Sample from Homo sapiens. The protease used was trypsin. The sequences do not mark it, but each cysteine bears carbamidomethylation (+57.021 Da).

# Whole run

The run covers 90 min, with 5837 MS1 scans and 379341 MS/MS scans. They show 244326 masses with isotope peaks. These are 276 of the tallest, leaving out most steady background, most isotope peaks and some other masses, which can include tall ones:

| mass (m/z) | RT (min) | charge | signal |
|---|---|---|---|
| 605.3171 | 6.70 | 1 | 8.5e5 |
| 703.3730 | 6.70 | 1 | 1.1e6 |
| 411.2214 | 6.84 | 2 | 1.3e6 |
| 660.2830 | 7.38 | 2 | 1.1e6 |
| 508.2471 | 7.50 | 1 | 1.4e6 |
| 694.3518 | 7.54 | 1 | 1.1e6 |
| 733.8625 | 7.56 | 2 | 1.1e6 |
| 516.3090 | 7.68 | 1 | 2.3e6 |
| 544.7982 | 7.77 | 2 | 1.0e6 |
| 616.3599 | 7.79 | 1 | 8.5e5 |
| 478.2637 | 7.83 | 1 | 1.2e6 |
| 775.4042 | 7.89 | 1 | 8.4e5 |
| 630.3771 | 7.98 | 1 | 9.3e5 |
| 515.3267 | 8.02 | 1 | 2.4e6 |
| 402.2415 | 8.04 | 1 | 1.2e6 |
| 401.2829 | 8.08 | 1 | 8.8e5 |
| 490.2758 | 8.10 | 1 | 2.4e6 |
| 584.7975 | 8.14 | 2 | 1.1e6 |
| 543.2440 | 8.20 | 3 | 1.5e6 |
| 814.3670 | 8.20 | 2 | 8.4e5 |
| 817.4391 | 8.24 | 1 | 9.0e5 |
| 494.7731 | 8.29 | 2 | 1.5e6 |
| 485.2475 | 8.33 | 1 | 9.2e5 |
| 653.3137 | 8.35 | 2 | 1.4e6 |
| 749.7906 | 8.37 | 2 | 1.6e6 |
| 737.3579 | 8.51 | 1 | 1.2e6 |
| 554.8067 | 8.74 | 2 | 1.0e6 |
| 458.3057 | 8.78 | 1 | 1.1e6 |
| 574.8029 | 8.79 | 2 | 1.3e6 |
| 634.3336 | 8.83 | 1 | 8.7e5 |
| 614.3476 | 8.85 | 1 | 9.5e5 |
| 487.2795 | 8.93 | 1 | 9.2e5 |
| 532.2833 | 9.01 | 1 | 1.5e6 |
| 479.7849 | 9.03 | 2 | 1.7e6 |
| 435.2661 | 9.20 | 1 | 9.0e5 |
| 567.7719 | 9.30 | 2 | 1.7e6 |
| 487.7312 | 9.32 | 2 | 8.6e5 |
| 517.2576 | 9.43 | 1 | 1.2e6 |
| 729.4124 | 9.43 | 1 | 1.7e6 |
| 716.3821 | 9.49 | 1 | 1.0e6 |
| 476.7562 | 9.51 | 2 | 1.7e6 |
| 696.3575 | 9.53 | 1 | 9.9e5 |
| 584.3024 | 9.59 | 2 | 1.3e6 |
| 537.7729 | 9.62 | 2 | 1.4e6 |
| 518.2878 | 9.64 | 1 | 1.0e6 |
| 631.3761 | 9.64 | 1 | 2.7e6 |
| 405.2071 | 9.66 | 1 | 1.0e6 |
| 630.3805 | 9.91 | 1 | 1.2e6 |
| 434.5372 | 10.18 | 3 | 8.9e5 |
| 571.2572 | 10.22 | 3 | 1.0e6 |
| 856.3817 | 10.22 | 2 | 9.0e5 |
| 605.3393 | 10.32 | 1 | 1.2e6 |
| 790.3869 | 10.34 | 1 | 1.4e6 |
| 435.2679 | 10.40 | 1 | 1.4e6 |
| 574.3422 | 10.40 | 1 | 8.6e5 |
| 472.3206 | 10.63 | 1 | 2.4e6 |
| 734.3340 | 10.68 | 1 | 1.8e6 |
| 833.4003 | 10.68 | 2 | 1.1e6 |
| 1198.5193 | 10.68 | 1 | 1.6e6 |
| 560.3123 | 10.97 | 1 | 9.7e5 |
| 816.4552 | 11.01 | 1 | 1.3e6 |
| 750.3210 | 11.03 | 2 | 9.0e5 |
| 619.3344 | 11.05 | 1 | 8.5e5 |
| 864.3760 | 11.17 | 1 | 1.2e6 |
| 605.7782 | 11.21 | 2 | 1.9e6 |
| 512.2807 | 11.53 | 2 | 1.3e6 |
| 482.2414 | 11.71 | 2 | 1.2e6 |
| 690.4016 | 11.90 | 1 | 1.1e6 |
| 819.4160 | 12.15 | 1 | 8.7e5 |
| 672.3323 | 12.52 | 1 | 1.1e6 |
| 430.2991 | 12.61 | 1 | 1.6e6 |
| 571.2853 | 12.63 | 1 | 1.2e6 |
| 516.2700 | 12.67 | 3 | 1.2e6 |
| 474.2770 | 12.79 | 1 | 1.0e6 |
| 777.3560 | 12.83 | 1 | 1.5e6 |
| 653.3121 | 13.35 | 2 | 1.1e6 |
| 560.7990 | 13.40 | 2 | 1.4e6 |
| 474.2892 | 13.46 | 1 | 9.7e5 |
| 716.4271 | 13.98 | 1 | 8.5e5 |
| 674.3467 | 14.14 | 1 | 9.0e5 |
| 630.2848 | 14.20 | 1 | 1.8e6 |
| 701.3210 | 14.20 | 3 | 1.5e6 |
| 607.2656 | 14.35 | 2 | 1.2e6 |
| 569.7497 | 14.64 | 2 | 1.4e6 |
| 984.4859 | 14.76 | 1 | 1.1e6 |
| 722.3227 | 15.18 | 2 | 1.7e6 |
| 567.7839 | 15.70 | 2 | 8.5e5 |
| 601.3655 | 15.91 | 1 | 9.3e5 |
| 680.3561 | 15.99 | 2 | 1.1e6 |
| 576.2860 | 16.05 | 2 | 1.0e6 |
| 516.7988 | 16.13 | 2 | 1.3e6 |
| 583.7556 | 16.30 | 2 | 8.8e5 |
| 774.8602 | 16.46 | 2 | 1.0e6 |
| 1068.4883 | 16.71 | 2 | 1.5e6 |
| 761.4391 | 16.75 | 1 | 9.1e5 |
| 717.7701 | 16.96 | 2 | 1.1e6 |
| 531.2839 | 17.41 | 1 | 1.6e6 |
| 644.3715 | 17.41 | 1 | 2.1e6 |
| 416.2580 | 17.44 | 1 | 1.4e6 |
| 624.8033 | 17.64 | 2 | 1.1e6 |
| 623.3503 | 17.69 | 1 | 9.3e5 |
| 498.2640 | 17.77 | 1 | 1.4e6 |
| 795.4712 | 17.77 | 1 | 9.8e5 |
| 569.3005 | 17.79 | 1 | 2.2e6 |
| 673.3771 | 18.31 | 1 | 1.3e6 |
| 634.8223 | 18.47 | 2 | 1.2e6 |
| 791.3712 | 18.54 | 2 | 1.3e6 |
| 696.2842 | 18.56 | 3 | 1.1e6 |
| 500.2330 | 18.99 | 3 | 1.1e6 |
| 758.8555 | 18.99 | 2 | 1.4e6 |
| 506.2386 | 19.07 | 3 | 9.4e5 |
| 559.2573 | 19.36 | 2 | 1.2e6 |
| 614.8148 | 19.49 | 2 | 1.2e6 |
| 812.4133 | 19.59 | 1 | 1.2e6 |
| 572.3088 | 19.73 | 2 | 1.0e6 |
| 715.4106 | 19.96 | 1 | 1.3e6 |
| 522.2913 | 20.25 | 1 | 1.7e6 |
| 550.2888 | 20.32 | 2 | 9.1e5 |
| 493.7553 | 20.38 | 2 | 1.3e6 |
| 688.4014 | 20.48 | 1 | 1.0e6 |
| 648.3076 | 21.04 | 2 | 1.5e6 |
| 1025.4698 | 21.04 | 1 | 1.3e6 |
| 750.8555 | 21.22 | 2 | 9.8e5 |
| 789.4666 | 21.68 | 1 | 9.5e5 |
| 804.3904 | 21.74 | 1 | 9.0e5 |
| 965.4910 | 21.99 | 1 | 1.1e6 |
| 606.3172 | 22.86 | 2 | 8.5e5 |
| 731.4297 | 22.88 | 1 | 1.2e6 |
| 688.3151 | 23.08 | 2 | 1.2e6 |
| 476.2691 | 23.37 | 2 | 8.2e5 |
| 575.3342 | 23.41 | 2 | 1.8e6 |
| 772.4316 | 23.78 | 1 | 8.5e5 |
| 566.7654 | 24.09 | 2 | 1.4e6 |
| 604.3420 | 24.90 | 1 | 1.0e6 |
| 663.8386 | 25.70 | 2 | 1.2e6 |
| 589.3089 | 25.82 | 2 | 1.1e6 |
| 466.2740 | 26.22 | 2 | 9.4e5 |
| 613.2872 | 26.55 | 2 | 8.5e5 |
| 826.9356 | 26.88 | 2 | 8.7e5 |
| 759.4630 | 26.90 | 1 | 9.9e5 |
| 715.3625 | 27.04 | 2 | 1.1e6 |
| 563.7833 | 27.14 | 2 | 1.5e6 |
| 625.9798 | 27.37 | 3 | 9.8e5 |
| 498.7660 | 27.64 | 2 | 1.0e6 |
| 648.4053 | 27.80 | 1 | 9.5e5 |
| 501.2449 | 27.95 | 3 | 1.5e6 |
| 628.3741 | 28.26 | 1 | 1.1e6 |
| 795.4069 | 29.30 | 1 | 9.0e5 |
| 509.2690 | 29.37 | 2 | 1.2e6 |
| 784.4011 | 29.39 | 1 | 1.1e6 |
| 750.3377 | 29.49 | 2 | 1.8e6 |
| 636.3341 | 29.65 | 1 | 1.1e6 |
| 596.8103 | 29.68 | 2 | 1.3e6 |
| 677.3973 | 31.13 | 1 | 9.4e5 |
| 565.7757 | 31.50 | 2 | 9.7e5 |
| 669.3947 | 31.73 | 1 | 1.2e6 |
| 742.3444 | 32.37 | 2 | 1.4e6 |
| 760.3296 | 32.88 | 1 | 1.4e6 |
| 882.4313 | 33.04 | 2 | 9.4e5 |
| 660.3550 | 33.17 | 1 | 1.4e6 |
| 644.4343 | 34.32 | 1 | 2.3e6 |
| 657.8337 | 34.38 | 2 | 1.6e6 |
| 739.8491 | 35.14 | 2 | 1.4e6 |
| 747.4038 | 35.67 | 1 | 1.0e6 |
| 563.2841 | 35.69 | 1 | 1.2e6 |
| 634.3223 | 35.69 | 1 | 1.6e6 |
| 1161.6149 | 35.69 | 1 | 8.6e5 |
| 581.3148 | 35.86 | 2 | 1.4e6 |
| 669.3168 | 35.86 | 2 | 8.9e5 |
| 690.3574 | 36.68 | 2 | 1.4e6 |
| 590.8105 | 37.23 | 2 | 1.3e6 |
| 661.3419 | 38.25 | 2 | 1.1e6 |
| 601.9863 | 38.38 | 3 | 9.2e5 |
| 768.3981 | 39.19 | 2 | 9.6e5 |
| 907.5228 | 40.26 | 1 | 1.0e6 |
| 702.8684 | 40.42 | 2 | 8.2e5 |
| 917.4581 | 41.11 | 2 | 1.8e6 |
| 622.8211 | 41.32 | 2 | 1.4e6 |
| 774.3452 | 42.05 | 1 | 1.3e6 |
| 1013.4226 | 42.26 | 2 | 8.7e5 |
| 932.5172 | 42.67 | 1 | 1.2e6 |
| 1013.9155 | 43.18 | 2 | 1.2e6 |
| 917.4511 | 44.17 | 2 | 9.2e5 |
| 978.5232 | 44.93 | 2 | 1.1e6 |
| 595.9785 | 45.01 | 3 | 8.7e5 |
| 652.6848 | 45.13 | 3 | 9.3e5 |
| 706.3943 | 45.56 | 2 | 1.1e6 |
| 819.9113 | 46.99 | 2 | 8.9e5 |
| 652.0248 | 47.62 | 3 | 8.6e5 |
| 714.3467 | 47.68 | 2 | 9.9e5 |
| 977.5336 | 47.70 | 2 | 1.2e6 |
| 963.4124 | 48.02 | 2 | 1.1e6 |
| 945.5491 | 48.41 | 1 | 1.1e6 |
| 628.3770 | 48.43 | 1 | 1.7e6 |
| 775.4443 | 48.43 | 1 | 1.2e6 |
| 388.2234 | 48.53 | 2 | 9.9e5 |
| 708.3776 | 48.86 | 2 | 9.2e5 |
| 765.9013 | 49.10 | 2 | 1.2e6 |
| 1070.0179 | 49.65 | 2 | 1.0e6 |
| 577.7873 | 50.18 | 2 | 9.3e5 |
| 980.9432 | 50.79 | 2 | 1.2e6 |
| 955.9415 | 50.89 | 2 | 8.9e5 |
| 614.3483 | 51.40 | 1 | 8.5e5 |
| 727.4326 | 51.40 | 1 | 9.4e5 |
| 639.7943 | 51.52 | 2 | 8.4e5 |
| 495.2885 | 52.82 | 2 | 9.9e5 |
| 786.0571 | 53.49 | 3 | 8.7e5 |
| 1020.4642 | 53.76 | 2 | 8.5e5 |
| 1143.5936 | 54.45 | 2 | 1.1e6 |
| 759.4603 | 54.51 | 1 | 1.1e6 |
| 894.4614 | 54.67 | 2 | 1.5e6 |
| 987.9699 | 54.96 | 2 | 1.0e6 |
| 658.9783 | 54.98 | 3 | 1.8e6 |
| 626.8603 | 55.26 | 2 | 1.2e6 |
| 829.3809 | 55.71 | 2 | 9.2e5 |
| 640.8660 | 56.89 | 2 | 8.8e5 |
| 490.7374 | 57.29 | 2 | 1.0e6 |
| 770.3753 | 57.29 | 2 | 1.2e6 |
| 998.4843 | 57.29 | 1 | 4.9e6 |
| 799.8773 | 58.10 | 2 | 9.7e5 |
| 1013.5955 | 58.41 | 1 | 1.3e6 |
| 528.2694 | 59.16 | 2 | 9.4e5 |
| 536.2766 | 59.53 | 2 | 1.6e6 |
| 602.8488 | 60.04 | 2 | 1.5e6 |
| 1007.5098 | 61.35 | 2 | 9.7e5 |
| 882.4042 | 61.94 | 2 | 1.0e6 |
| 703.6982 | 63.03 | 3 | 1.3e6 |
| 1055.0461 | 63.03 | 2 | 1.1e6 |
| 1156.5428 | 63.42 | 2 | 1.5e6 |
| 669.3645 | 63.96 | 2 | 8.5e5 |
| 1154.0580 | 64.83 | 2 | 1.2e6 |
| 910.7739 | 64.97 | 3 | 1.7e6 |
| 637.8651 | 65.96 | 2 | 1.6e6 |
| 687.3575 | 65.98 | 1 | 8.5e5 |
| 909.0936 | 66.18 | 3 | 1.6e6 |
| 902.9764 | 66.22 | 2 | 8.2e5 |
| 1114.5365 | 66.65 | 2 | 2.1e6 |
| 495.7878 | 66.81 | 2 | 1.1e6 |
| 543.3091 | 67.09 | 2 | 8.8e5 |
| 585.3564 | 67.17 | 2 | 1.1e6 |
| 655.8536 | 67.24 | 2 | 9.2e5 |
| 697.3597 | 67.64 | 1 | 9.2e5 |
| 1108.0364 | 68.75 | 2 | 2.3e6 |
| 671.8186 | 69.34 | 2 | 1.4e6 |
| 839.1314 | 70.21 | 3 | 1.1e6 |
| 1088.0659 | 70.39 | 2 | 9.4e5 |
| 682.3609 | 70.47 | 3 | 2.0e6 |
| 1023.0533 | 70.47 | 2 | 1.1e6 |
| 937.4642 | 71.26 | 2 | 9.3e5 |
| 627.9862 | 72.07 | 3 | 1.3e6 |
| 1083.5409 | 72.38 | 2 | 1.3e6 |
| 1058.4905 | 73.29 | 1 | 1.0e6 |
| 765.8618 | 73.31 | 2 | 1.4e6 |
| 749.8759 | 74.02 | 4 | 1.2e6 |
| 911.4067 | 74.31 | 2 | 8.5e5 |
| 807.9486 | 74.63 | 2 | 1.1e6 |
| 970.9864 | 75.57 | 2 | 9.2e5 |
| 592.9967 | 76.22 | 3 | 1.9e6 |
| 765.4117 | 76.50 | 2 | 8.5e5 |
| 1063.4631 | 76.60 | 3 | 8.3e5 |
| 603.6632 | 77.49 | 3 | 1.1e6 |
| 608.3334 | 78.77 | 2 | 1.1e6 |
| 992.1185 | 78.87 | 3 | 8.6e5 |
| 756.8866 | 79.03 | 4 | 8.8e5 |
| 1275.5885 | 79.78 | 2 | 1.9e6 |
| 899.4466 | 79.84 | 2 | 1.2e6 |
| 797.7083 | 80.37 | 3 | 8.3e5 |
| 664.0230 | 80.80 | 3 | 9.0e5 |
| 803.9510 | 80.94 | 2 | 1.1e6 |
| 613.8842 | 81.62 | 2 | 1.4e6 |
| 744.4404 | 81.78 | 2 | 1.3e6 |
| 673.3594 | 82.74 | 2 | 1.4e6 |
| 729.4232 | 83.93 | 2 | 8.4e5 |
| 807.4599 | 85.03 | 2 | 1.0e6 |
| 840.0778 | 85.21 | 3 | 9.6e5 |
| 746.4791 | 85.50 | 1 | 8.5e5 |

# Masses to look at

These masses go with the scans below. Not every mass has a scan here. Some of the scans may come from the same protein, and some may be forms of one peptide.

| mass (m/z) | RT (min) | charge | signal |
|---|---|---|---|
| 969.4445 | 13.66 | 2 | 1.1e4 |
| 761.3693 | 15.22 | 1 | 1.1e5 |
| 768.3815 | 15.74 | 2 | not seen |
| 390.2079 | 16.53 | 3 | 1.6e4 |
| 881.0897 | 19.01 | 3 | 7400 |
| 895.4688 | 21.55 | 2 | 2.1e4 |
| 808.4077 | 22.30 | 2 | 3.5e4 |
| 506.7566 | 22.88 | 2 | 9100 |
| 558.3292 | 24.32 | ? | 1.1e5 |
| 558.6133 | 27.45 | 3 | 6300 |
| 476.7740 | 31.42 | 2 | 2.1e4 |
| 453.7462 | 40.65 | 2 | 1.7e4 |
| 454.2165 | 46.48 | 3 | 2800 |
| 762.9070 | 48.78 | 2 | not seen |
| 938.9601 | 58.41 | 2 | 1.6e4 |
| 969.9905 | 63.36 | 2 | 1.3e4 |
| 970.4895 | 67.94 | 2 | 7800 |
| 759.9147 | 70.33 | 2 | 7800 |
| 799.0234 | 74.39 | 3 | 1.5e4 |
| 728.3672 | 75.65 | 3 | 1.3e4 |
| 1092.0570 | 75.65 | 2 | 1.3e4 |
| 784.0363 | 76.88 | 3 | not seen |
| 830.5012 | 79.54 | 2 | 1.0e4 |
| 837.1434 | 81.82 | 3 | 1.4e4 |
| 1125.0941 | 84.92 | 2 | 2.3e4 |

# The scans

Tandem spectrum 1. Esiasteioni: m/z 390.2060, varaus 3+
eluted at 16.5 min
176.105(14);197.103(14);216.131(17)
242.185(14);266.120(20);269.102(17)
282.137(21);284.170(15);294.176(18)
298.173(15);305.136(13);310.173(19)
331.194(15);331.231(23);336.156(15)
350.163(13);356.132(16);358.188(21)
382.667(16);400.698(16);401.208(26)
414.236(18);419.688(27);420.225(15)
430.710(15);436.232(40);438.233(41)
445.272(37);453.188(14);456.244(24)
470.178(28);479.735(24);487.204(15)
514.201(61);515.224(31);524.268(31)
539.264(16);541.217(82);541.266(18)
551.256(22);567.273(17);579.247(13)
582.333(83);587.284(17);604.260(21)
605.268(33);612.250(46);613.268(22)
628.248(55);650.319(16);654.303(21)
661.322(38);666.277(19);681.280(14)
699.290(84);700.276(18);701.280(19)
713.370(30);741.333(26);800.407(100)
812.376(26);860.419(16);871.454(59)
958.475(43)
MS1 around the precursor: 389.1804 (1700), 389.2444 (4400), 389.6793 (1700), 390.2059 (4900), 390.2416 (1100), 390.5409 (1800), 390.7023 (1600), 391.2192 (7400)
ID: PLSASMHNAIK
ID confidence: confident, 99%
Peak assignments: y2-H2O at 242.185, b3 at 298.173, y3 at 331.231, y8++ at 436.232, b5-H2O at 438.233, y4 at 445.272, b5 at 456.244, int SMHN at 470.178, y9++ at 479.735, y5 at 582.333, b6 at 587.284, y6 at 713.370, y7 at 800.407, y8 at 871.454, y9 at 958.475

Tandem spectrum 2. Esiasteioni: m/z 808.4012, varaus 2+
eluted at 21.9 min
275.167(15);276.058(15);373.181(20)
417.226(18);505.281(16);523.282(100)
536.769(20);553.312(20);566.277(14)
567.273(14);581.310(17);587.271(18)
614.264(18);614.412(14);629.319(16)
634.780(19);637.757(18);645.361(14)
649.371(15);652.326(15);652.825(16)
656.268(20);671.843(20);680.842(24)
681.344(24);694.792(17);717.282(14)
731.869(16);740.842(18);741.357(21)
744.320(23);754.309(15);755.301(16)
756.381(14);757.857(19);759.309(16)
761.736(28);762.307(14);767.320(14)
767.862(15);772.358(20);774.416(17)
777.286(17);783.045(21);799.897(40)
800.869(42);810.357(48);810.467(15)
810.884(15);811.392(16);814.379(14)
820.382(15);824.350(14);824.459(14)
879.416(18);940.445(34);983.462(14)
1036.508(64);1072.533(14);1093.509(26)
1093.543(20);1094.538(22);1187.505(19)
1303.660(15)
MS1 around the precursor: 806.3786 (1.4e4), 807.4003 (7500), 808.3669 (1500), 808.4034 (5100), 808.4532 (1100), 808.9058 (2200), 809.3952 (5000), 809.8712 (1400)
ID: GPTGPIGPP[+15.9949]GPAGQPGDK
ID confidence: doubtful, 25%
Lower-ranked matches: GPTGPIGPPGPAGQP[+15.9949]GDK, doubtful, 15%; anything else, tentative, 60%
Peak assignments under the best match: b6-H2O at 505.281, b6 at 523.282, y14++ at 652.326, y14++ iso1 at 652.825, y15-H2O++ at 671.843, y15++ at 680.842, y15++ iso1 at 681.344, p-NH3++ at 799.897, y11 at 1036.508, b13 at 1072.533, y12 at 1093.543, y12 iso1 at 1094.538, y14 at 1303.660

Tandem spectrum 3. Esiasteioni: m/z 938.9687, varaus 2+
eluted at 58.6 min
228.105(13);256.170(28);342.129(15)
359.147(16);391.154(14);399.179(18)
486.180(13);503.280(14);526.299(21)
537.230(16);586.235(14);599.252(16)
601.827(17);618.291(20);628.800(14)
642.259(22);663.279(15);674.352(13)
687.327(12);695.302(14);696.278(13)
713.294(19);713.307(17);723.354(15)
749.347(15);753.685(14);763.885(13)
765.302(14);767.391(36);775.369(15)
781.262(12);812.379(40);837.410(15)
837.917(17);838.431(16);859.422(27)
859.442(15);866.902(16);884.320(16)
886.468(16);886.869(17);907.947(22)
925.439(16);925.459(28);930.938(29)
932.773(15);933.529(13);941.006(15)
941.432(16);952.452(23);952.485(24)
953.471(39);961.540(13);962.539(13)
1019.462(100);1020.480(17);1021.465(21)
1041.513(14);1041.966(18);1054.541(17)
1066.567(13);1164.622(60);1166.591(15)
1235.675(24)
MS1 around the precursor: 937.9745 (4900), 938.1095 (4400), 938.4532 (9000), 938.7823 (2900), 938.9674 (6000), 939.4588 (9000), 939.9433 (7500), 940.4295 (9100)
ID: TPEDAQAVINAYTEINK
ID confidence: fairly confident, 90%
Peak assignments: int PED at 342.129, y4 at 503.280, b7-H2O at 695.302, b7-NH3 at 696.278, b7 at 713.307, y6 at 767.391, b8 at 812.379, y7 at 838.431, b9 at 925.459, y8 at 952.485, y10 at 1164.622, y11 at 1235.675

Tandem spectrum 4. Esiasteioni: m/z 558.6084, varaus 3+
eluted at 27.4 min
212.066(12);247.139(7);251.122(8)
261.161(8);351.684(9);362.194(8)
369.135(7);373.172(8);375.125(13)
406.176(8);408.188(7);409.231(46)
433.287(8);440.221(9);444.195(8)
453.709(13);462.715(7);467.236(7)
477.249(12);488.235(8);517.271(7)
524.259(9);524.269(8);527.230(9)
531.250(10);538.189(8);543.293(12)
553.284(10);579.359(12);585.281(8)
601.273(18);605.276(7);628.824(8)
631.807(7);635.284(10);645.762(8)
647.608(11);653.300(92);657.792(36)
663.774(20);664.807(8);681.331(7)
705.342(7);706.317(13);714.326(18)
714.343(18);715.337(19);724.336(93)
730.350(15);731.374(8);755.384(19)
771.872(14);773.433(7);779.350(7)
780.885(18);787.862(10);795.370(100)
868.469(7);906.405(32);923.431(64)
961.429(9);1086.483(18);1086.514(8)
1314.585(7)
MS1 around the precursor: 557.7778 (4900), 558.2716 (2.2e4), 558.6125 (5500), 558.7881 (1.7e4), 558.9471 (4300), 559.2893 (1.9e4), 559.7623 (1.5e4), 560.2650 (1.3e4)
ID: VFLNNYQAAEDHPR
ID confidence: confident, 99%
Peak assignments: int FL at 261.161, y3 at 409.231, y8-NH3++ at 453.709, y4 at 524.259, y5-H2O at 635.284, y5 at 653.300, y11++ at 657.792, y12-H2O++ at 705.342, y6-H2O at 706.317, y12++ at 714.343, y6 at 724.336, y13-NH3++ at 779.350, y13++ at 787.862, y7 at 795.370, y8-NH3 at 906.405, y8 at 923.431, y9 at 1086.483, y11 at 1314.585

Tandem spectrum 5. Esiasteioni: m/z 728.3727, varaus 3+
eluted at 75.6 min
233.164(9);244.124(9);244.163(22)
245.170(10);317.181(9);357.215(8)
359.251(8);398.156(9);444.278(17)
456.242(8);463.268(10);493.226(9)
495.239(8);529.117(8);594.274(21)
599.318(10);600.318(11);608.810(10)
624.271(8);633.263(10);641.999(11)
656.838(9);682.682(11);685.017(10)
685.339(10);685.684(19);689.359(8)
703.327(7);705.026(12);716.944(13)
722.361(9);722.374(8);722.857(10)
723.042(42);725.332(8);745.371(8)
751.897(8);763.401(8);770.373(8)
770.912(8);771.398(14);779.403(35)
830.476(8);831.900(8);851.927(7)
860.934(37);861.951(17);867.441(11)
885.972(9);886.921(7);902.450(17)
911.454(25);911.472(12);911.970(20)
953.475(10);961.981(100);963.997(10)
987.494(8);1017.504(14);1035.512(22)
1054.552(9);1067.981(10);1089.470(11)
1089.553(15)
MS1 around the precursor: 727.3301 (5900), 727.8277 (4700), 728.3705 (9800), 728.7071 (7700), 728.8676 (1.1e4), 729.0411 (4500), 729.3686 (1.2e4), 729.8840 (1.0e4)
ID: IFTTYLDLQTCHVFSLPK
ID confidence: confident, 99%
Peak assignments: a2 at 233.164, y2 at 244.163, y4 at 444.278, int TYLD at 493.226, y10++ at 608.810, y11-NH3++ at 656.838, p-H2O+++ at 722.374, y12++ at 722.857, y13++ at 779.403, y14-H2O++ at 851.927, y14++ at 860.934, y15-H2O++ at 902.450, y15++ at 911.454, y16-NH3++ at 953.475, y16++ at 961.981, y8 at 987.494, y17++ at 1035.512

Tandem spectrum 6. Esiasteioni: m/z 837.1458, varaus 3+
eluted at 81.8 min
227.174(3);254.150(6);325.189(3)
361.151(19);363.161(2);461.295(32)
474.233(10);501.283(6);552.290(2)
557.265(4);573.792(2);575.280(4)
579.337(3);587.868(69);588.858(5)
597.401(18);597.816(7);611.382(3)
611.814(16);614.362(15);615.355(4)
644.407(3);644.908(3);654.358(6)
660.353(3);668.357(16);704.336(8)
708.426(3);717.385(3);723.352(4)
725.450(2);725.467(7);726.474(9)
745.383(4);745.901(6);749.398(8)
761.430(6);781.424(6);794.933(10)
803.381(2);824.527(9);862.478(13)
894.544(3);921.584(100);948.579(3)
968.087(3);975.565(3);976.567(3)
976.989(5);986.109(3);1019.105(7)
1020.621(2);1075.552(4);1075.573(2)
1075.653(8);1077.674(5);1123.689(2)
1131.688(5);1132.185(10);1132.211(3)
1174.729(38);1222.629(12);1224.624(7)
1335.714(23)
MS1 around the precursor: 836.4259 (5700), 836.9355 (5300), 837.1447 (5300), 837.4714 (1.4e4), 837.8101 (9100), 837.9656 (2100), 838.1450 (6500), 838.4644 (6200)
ID: SCLITFKPGAFIPGVPVQPVLLR
ID confidence: confident, 99%
Peak assignments: int LI at 227.174, int PGV at 254.150, b3 at 361.151, y8++ at 461.295, b4 at 474.233, b5-H2O at 557.265, b5 at 575.280, y11++ at 587.868, y5 at 597.401, b11++ at 611.814, y12++ at 644.407, y12++ iso1 at 644.908, b12++ at 668.357, b6-H2O at 704.336, y6-NH3 at 708.426, y6 at 725.467, b14++ at 745.383, b15++ at 794.933, y7 at 824.527, y17++ at 894.544, y8 at 921.584, y18++ at 968.087, b10 at 1075.552, y10 at 1077.674, y21++ at 1131.688, y21++ iso1 at 1132.185, y11 at 1174.729, b11 at 1222.629, b12 at 1335.714

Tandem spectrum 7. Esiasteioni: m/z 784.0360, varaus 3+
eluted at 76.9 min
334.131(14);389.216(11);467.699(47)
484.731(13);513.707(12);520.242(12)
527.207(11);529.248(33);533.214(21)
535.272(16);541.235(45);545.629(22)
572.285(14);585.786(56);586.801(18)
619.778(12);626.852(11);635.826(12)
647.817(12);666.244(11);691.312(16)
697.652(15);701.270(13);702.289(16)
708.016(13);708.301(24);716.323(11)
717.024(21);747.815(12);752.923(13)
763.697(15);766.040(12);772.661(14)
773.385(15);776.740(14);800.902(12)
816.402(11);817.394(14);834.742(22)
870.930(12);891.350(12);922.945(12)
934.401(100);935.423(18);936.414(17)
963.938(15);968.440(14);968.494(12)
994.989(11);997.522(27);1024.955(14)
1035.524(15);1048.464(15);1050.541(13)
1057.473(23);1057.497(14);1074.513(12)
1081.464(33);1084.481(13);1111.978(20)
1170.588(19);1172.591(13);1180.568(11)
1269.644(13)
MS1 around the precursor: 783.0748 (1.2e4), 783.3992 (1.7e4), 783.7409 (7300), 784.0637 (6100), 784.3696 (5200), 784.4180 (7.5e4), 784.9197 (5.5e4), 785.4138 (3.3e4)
ID: TTSGGEWPQILVFPEGTCTNR
ID confidence: fairly confident, 90%
Peak assignments: y8++ at 467.699, b6 at 533.214, y9++ at 541.235, b7-H2O at 701.270, y6 at 708.301, y14++ at 816.402, y8 at 934.401, b10 at 1057.497, y19++ at 1074.513, y9 at 1081.464, b11 at 1170.588, b12 at 1269.644

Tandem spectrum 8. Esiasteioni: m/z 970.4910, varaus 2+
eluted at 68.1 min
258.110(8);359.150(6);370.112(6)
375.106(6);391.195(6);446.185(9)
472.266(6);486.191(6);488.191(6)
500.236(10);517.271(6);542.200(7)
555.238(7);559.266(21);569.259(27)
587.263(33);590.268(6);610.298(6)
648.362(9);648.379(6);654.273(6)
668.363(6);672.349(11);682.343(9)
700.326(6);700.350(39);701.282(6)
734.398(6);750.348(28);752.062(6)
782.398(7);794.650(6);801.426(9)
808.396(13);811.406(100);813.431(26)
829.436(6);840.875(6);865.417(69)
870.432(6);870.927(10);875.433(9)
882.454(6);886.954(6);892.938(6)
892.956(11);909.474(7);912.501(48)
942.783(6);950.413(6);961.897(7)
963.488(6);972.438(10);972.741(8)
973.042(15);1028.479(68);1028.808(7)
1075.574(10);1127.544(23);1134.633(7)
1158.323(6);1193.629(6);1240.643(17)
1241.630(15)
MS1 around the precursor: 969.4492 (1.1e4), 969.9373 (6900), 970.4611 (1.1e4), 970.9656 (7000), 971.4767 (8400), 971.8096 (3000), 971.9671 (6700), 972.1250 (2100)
ID: ISN[+0.9840]GDVILVYGCSSLVSR
ID confidence: fairly confident, 95%
Peak assignments: b5 at 488.191, a6 at 559.266, b6-H2O at 569.259, b6 at 587.263, y6 at 648.362, y12-H2O++ at 668.363, b7-H2O at 682.343, b7 at 700.350, y7 at 808.396, b8 at 813.431, y8 at 865.417, y16++ at 870.432, y16++ iso1 at 870.927, b9 at 912.501, y9 at 1028.479, b10 at 1075.574, y10 at 1127.544, y11 at 1240.643

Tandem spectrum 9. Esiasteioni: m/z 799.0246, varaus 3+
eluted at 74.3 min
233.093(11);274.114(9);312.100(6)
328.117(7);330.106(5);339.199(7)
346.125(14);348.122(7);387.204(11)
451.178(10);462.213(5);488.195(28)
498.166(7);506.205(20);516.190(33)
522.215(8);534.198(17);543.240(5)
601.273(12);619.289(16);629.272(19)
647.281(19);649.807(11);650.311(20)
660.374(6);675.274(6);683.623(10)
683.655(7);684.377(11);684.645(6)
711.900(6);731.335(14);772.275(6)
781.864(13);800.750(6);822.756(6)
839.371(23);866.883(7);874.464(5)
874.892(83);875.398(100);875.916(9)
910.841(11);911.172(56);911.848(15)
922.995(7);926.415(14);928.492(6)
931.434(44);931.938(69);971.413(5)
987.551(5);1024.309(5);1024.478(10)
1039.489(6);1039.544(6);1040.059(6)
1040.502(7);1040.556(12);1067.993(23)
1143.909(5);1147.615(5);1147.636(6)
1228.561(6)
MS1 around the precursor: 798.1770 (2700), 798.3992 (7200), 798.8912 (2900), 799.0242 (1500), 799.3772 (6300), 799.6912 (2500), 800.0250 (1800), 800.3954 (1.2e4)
ID: none found

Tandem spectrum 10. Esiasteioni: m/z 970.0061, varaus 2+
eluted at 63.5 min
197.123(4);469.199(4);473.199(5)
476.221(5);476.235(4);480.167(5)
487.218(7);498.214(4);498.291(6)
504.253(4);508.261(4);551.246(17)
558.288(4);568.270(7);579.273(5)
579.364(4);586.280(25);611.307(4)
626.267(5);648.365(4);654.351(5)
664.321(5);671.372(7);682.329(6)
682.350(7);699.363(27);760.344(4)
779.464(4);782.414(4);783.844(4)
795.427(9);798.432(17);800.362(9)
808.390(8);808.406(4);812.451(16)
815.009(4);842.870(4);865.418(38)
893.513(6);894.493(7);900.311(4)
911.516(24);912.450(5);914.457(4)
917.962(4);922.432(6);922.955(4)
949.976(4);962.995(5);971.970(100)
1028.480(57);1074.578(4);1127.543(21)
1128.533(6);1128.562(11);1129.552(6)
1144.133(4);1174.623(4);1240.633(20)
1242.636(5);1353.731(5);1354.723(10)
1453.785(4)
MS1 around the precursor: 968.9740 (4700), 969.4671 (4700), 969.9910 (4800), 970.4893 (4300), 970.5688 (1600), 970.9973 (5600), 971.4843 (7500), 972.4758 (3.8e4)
Relative to scan 8, the neutral mass is about 0.97 Da lighter. Recurring here: scan 8's y6, y7, y8, y9, y10 and y11. Shifted by that mass: scan 8's b5 to 487.218, b6 to 586.280, b8 to 812.451, b9 to 911.516.
ID: ISNGDVILVYGCSSLVSR
ID confidence: fairly confident, 90%
Peak assignments: b5-H2O at 469.199, b5 at 487.218, a6 at 558.288, b6-H2O at 568.270, b6 at 586.280, y6 at 648.365, a7 at 671.372, b7 at 699.363, b8-NH3 at 795.427, y7 at 808.390, b8 at 812.451, y8 at 865.418, b9-H2O at 893.513, b9-NH3 at 894.493, b9 at 911.516, y9 at 1028.480, b10 at 1074.578, y10 at 1127.543, y11 at 1240.633, y12 at 1353.731

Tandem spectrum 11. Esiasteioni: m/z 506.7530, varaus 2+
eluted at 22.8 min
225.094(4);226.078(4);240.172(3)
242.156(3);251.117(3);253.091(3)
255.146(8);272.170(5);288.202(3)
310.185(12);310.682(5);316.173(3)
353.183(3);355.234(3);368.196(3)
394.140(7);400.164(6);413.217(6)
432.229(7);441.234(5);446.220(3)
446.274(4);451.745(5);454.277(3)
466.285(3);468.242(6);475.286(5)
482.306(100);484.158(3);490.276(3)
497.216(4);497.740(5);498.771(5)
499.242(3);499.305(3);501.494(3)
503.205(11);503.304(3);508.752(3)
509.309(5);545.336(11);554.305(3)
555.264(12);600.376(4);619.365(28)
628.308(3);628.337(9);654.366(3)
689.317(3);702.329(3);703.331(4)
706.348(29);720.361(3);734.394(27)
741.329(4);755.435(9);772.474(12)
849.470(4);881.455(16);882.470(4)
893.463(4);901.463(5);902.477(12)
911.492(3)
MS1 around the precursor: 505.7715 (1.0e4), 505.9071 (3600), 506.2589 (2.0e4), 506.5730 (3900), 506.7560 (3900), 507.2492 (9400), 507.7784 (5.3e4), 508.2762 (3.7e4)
ID: MFDHPIPR
ID confidence: confident, 98%
Peak assignments: int DH-CO at 225.094, a2 at 251.117, int DH at 253.091, y2-NH3 at 255.146, y2 at 272.170, y5++ at 310.185, b3 at 394.140, y7-H2O++ at 432.229, y7++ at 441.234, y4 at 482.306, p-H2O++ at 497.740, y5 at 619.365, y6 at 734.394, b6 at 741.329, y7 at 881.455

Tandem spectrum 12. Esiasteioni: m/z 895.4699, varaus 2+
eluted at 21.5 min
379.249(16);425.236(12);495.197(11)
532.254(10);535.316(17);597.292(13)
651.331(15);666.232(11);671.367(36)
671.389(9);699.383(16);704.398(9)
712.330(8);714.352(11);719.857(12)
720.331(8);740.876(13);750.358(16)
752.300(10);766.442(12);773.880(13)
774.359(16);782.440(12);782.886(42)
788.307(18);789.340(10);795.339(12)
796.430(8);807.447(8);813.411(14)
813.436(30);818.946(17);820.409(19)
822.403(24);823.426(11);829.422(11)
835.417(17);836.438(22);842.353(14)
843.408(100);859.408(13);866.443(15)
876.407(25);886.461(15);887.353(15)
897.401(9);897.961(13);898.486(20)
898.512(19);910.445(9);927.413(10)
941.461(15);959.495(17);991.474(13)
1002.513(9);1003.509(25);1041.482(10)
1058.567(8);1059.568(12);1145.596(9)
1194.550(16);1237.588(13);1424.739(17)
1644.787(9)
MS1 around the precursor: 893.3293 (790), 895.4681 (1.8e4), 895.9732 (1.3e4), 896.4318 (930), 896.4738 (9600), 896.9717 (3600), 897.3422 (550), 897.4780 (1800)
ID: no peptide assigned

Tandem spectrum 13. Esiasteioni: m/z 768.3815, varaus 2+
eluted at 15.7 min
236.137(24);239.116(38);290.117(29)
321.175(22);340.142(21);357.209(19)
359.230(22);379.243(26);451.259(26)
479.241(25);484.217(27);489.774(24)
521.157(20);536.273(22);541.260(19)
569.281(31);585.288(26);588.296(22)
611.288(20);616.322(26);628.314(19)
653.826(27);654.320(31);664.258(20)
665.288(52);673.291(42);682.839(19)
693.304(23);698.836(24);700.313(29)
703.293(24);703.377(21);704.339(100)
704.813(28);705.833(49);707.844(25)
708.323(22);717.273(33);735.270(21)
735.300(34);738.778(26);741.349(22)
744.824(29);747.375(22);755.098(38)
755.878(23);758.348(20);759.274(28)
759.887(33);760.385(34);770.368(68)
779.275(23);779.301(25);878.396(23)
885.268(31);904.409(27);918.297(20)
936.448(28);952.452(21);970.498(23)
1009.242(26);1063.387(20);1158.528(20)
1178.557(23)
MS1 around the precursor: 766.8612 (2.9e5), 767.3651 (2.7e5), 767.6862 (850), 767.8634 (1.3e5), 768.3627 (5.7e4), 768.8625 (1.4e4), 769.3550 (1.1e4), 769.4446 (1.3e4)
ID: KHLDEYASIASSSK
ID confidence: fairly confident, 90%
Peak assignments: y3 at 321.175, b3 at 379.243, y5 at 479.241, y13++ at 704.339, p-NH3++ at 759.887, p-NH3++ iso1 at 760.385

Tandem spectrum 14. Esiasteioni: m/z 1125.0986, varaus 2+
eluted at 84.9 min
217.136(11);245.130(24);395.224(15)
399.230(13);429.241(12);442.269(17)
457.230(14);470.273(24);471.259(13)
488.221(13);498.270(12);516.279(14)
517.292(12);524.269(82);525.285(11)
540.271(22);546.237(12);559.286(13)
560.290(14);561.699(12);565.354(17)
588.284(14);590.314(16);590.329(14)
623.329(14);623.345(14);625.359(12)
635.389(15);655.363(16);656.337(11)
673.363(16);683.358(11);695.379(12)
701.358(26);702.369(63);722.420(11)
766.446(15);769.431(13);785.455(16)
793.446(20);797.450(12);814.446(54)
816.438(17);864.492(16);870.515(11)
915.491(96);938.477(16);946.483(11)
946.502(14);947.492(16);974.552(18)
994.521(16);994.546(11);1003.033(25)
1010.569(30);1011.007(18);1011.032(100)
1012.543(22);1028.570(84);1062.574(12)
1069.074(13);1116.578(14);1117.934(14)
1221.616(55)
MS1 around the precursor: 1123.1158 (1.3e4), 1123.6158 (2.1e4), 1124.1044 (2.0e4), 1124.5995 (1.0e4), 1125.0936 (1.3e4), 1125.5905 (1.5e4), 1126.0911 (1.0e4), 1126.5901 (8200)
ID: LMISAGQLTLPMEAGLVEFTK
ID confidence: confident, 99%
Peak assignments: a2 at 217.136, b2 at 245.130, y3 at 395.224, b5-H2O at 498.270, b5 at 516.279, y4 at 524.269, y5 at 623.345, a7 at 673.363, b7-H2O at 683.358, b7 at 701.358, y7 at 793.446, b8 at 814.446, y8 at 864.492, b9 at 915.491, y18++ at 946.502, y19-NH3++ at 994.521, y19++ at 1003.033, b10-H2O at 1010.569, b10 at 1028.570, p-NH3++ at 1116.578, y11 at 1221.616

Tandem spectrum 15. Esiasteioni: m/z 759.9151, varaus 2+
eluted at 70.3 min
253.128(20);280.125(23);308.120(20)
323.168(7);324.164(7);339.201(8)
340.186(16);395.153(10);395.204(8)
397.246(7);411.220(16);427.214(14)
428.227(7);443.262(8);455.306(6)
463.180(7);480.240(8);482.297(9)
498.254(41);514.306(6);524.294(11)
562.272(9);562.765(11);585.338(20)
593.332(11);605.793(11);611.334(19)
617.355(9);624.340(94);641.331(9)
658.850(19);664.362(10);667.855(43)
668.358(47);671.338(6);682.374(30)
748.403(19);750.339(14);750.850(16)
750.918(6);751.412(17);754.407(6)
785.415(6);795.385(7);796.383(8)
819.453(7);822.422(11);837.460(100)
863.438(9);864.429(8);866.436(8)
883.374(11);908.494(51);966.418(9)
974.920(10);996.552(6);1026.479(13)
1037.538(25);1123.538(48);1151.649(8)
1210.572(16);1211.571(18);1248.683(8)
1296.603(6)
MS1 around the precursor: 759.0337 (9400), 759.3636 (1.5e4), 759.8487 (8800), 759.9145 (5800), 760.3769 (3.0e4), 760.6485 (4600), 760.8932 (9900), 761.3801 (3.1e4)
ID: IASPLEAPVFVAAPH
ID confidence: confident, 99%
Peak assignments: y2 at 253.128, y3 at 324.164, int VAAP at 339.201, int PLE at 340.186, y4 at 395.204, int PLEA at 411.220, int SPLE at 427.214, int PVFV at 443.262, b5 at 482.297, int PVFVAA at 585.338, b6-H2O at 593.332, b6 at 611.334, y12++ at 624.340, y6 at 641.331, y13-H2O++ at 658.850, b7-H2O at 664.362, y13++ at 667.855, y13++ iso1 at 668.358, b7 at 682.374, p-H2O++ at 750.918, p-NH3++ at 751.412, y8 at 837.460, y9 at 908.494, y10 at 1037.538, b13-H2O at 1248.683

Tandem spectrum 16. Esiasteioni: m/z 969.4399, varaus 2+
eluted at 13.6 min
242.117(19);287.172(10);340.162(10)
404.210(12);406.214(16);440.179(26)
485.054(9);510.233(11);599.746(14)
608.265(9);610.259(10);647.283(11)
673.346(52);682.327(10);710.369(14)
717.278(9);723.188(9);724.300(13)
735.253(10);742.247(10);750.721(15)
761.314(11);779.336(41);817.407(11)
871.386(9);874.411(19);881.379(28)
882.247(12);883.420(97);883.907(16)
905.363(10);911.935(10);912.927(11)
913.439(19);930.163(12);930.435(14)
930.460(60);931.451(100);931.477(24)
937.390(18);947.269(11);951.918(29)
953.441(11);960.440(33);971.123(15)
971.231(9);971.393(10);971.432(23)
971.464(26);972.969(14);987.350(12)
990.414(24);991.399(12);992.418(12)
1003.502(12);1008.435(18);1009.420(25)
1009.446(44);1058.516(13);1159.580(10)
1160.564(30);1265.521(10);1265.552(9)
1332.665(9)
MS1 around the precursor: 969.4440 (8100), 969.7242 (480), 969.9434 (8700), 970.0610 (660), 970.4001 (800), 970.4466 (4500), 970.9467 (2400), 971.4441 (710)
ID: DGPP[+15.9949]GPAGNTGAP[+15.9949]GSP[+15.9949]GVSGP[+15.9949]K
ID confidence: leaning, 70%
Lower-ranked matches: anything else, doubtful, 30%
Peak assignments: a3 at 242.117, int PAGN at 340.162, y4 at 404.210, b5 at 440.179, int P[+15.9949]GPAGN at 510.233, b7 at 608.265, b8-H2O at 647.283, y7 at 673.346, b9-H2O at 761.314, b9 at 779.336, y9 at 817.407, y20-H2O++ at 874.411, y20++ at 883.420, y21++ at 911.935, y10-NH3 at 913.439, y10 at 930.460, b11 at 937.390, p-H2O++ at 960.440, b12-H2O at 990.414, b12-NH3 at 991.399, b12 at 1008.435, y12 at 1058.516, y13 at 1159.580, b15 at 1265.552

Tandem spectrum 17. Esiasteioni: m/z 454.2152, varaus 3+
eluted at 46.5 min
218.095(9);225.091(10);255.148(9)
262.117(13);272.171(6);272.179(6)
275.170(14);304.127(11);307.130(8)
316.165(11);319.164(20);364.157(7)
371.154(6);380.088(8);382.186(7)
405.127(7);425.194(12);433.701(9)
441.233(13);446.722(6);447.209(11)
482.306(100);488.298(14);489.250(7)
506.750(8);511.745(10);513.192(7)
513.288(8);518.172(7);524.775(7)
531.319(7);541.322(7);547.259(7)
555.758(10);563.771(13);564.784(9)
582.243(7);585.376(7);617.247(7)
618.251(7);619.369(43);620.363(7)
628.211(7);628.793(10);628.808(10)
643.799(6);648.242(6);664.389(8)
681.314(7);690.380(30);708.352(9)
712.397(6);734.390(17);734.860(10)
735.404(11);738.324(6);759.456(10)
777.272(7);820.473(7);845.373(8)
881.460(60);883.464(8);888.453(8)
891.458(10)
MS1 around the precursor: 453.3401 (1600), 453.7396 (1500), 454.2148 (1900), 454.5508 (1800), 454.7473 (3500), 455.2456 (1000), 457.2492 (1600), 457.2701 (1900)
Compared with scan 11, this peptide measures about 348.13 Da heavier. Recurring here: scan 11's y2, y4, y5, y6, y7 and y7++.
ID: SFNMFDHPIPR
ID confidence: confident, 99%
Peak assignments: y2-NH3 at 255.148, y2 at 272.171, y7++ at 441.233, y4 at 482.306, y8++ at 506.750, y9++ at 563.771, y5 at 619.369, y10-NH3++ at 628.793, y6 at 734.390, y7 at 881.460

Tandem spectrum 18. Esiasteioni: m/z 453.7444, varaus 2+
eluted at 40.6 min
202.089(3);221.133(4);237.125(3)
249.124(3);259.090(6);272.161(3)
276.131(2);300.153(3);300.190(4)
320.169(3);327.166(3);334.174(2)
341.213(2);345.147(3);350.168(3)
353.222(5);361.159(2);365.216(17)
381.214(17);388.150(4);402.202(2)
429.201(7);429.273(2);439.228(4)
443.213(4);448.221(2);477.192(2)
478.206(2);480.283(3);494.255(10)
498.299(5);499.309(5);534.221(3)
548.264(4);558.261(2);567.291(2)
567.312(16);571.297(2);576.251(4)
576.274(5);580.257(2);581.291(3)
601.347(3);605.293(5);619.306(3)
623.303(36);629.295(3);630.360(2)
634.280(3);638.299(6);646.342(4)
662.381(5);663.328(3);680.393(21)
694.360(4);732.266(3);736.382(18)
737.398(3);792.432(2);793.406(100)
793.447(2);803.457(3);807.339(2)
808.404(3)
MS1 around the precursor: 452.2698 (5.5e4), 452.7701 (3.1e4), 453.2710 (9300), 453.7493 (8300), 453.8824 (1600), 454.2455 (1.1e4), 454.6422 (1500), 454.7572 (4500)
ID: IGIEEFAK
ID confidence: fairly confident, 90%
Peak assignments: int EE at 259.090, int GIE at 300.153, y3 at 365.216, int EEFA at 477.192, y4 at 494.255, y5-H2O at 605.293, y5 at 623.303, y6 at 736.382, y7 at 793.406

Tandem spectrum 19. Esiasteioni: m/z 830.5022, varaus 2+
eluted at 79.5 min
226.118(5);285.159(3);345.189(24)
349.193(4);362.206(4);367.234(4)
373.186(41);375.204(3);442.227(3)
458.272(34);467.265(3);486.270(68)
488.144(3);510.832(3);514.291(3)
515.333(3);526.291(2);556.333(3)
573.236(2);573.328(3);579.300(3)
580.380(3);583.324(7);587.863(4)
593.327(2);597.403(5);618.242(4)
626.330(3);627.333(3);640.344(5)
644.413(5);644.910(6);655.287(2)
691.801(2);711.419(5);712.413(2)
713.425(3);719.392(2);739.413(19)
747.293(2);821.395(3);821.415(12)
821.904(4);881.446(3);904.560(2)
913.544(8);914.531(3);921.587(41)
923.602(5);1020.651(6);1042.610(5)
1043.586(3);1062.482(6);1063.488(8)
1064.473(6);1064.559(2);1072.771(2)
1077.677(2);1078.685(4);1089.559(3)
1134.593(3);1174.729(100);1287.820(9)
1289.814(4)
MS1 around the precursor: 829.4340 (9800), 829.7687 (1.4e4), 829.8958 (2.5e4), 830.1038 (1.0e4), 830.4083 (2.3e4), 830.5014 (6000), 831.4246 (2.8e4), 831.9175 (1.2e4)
Compared with scan 6, this peptide measures about 849.43 Da lighter. Recurring here: scan 6's y5, y8, y10, y11, y11++ and y12++.
ID: PGAFIPGVPVQPVLLR
ID confidence: fairly confident, 90%
Peak assignments: b3 at 226.118, a4 at 345.189, int IPGV at 367.234, b4 at 373.186, b5 at 486.270, y9++ at 510.832, y5-NH3 at 580.380, b6 at 583.324, y11++ at 587.863, y5 at 597.403, b7 at 640.344, y12++ at 644.413, y12++ iso1 at 644.910, a8 at 711.419, b8 at 739.413, y8-NH3 at 904.560, y8 at 921.587, y9 at 1020.651, y10 at 1077.677, y11 at 1174.729, y12 at 1287.820

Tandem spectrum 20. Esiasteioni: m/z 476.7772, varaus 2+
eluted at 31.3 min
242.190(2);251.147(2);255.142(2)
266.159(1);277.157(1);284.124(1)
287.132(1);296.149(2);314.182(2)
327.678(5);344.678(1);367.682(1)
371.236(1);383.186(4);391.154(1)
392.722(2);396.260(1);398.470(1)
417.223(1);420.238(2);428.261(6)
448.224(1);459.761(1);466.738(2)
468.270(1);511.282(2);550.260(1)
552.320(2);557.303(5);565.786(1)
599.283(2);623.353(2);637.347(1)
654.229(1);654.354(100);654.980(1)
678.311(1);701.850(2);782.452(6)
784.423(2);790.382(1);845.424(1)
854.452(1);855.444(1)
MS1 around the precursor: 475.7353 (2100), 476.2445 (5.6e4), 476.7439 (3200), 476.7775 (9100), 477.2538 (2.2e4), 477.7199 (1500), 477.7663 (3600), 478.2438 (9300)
ID: GLKPEGVPR
ID confidence: confident, 99%
Peak assignments: y2-NH3 at 255.142, int PEG at 284.124, y6++ at 327.678, y3 at 371.236, b4 at 396.260, y4 at 428.261, p-NH3++ at 468.270, y5 at 557.303, y6 at 654.354, y7 at 782.452

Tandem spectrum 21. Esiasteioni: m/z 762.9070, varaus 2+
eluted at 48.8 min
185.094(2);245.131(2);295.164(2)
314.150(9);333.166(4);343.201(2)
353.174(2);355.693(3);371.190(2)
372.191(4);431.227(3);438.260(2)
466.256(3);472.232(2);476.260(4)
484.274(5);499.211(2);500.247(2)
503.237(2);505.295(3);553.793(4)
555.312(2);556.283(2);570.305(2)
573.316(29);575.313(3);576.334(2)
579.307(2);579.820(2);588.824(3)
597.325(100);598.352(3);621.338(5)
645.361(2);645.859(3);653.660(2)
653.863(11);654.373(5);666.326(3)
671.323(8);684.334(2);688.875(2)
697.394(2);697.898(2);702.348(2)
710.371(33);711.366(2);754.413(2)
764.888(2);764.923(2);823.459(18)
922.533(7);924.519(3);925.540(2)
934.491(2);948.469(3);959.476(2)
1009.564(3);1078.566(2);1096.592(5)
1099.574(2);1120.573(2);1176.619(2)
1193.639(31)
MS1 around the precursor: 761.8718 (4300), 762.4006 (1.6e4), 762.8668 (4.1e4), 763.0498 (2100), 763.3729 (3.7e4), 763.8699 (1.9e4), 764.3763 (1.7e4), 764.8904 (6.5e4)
ID: MSIPSSVIHPAMVR
ID confidence: confident, 99%
Peak assignments: b3-H2O at 314.150, int PSSV at 371.190, y4 at 476.260, int PSSVI at 484.274, y5-NH3 at 556.283, y5 at 573.316, y11-NH3++ at 588.824, y11++ at 597.325, int PSSVIH at 621.338, y12-NH3++ at 645.361, y12-NH3++ iso1 at 645.859, y12++ at 653.863, b7-H2O at 684.334, y13-NH3++ at 688.875, y13++ at 697.394, y13++ iso1 at 697.898, b7 at 702.348, y6 at 710.371, y7 at 823.459, y8 at 922.533, b9-H2O at 934.491, y9 at 1009.564, y10-H2O at 1078.566, y10 at 1096.592, b11 at 1120.573, y11-NH3 at 1176.619, y11 at 1193.639

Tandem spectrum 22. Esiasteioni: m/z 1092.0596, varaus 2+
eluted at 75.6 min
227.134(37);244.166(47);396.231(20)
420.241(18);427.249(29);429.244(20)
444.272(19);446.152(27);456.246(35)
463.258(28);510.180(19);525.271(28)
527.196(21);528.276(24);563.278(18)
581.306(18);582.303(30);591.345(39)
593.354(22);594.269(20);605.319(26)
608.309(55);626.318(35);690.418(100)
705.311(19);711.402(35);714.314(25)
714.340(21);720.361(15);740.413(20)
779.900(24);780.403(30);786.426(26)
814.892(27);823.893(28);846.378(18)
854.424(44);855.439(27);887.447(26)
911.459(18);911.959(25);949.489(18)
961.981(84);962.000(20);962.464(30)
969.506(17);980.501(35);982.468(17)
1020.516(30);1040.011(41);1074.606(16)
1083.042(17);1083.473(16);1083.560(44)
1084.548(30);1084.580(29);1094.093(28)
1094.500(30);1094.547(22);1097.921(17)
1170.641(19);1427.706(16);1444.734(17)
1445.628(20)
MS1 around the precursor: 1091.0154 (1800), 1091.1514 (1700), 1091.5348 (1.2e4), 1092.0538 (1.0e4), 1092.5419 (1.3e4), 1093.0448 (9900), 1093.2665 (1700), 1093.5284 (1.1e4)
Same neutral mass as scan 5, in a different charge state and at about the same time. Recurring here: scan 5's y2, y15++ and y16++.
ID: IFTTYLDLQTCHVFSLPK
ID confidence: confident, 99%
Peak assignments: y2 at 244.166, y4-NH3 at 427.249, b4 at 463.258, y5 at 591.345, b5-H2O at 608.309, b5 at 626.318, y6 at 690.418, y12-NH3++ at 714.340, b7 at 854.424, y15++ at 911.459, y15++ iso1 at 911.959, b8-H2O at 949.489, y16++ at 961.981, y8-H2O at 969.506, p-H2O++ at 1083.042, p-NH3++ at 1083.560, y12-NH3 at 1427.706, y12 at 1444.734

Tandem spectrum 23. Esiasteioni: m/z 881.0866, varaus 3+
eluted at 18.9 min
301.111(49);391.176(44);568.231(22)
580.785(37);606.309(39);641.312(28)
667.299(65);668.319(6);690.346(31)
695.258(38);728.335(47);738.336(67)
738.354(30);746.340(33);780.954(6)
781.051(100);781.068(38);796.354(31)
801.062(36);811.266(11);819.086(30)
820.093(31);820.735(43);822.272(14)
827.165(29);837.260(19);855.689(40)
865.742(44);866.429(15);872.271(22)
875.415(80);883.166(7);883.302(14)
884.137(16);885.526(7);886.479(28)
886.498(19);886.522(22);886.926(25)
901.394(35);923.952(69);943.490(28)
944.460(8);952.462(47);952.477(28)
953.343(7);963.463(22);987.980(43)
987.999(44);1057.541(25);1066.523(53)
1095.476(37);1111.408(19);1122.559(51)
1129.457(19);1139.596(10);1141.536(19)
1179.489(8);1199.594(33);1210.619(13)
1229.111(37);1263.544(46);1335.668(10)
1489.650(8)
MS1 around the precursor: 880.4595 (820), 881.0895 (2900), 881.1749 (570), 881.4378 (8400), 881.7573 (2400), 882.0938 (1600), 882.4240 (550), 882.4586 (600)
ID: GEGGPP[+15.9949]GVAGPP[+15.9949]GGSGPAGPP[+15.9949]GP[+15.9949]QGVKGER
ID confidence: doubtful, 30%
Lower-ranked matches: anything else, leaning, 70%
Peak assignments: b4 at 301.111, b7 at 568.231, b8 at 667.299, b9 at 738.336, y19-H2O++ at 866.429, y19++ at 875.415, y8 at 886.479, y20++ at 923.952, y9 at 943.490, y21++ at 952.462, y22++ at 987.980, y25++ at 1122.559, y27++ at 1199.594, y12 at 1210.619, b16 at 1263.544

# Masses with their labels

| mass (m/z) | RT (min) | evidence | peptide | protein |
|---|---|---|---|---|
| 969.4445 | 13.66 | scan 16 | DGPP[+15.9949]GPAGNTGAP[+15.9949]GSP[+15.9949]GVSGP[+15.9949]K (uncertain) | COL3A1, if the peptide is right |
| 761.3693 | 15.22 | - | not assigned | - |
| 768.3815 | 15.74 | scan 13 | KHLDEYASIASSSK | LPCAT2 |
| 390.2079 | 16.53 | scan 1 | PLSASMHNAIK | EIF2B4 |
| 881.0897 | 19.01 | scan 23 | GEGGPP[+15.9949]GVAGPP[+15.9949]GGSGPAGPP[+15.9949]GP[+15.9949]QGVKGER (only a guess) | COL3A1, if the peptide is right |
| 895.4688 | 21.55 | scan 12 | not assigned | - |
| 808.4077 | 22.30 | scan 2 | GPTGPIGPP[+15.9949]GPAGQPGDK (only a guess) | COL3A1, if the peptide is right |
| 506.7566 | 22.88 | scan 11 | MFDHPIPR | UFD1 |
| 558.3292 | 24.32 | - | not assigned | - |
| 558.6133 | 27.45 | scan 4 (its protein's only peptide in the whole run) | VFLNNYQAAEDHPR | BCL2L11 (rests on one peptide) |
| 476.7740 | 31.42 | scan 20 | GLKPEGVPR | ATP1B3 |
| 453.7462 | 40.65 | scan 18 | IGIEEFAK | LPCAT2 |
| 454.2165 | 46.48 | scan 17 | SFNMFDHPIPR | UFD1 |
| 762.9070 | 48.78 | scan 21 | MSIPSSVIHPAMVR | EIF2B4 |
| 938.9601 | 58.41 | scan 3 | TPEDAQAVINAYTEINK | LARP7 |
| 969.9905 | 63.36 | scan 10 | ISNGDVILVYGCSSLVSR | EIF2B4 |
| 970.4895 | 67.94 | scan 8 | ISN[+0.9840]GDVILVYGCSSLVSR | EIF2B4 |
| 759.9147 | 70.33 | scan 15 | IASPLEAPVFVAAPH | LPCAT2 |
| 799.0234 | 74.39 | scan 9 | not assigned | - |
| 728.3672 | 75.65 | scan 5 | IFTTYLDLQTCHVFSLPK | LPCAT2 |
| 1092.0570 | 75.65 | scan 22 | IFTTYLDLQTCHVFSLPK | LPCAT2 |
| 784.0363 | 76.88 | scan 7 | TTSGGEWPQILVFPEGTCTNR | LPCAT2 |
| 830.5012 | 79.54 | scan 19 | PGAFIPGVPVQPVLLR | LPCAT2 |
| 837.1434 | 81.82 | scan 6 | SCLITFKPGAFIPGVPVQPVLLR | LPCAT2 |
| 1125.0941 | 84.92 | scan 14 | LMISAGQLTLPMEAGLVEFTK | LPCAT2 |

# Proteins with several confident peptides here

- Scans 1, 8, 10 and 21: 3 peptides of Translation initiation factor eIF2B subunit delta (EIF2B4, Q9UI10). These scans cover residues 196-209, 268-278 and 327-344 of its 523 residues.
- Scans 5, 6, 7, 13, 14, 15, 18, 19 and 22: 8 peptides of Lysophosphatidylcholine acyltransferase 2 (LPCAT2, Q7L5N7). These scans cover residues 132-146, 206-249, 328-348, 362-375, 379-386 and 499-516 of its 544 residues.
- Scans 11 and 17: 2 peptides of Ubiquitin recognition factor in ER-associated degradation protein 1 (UFD1, Q92890). These scans cover residues 3-13 of its 307 residues.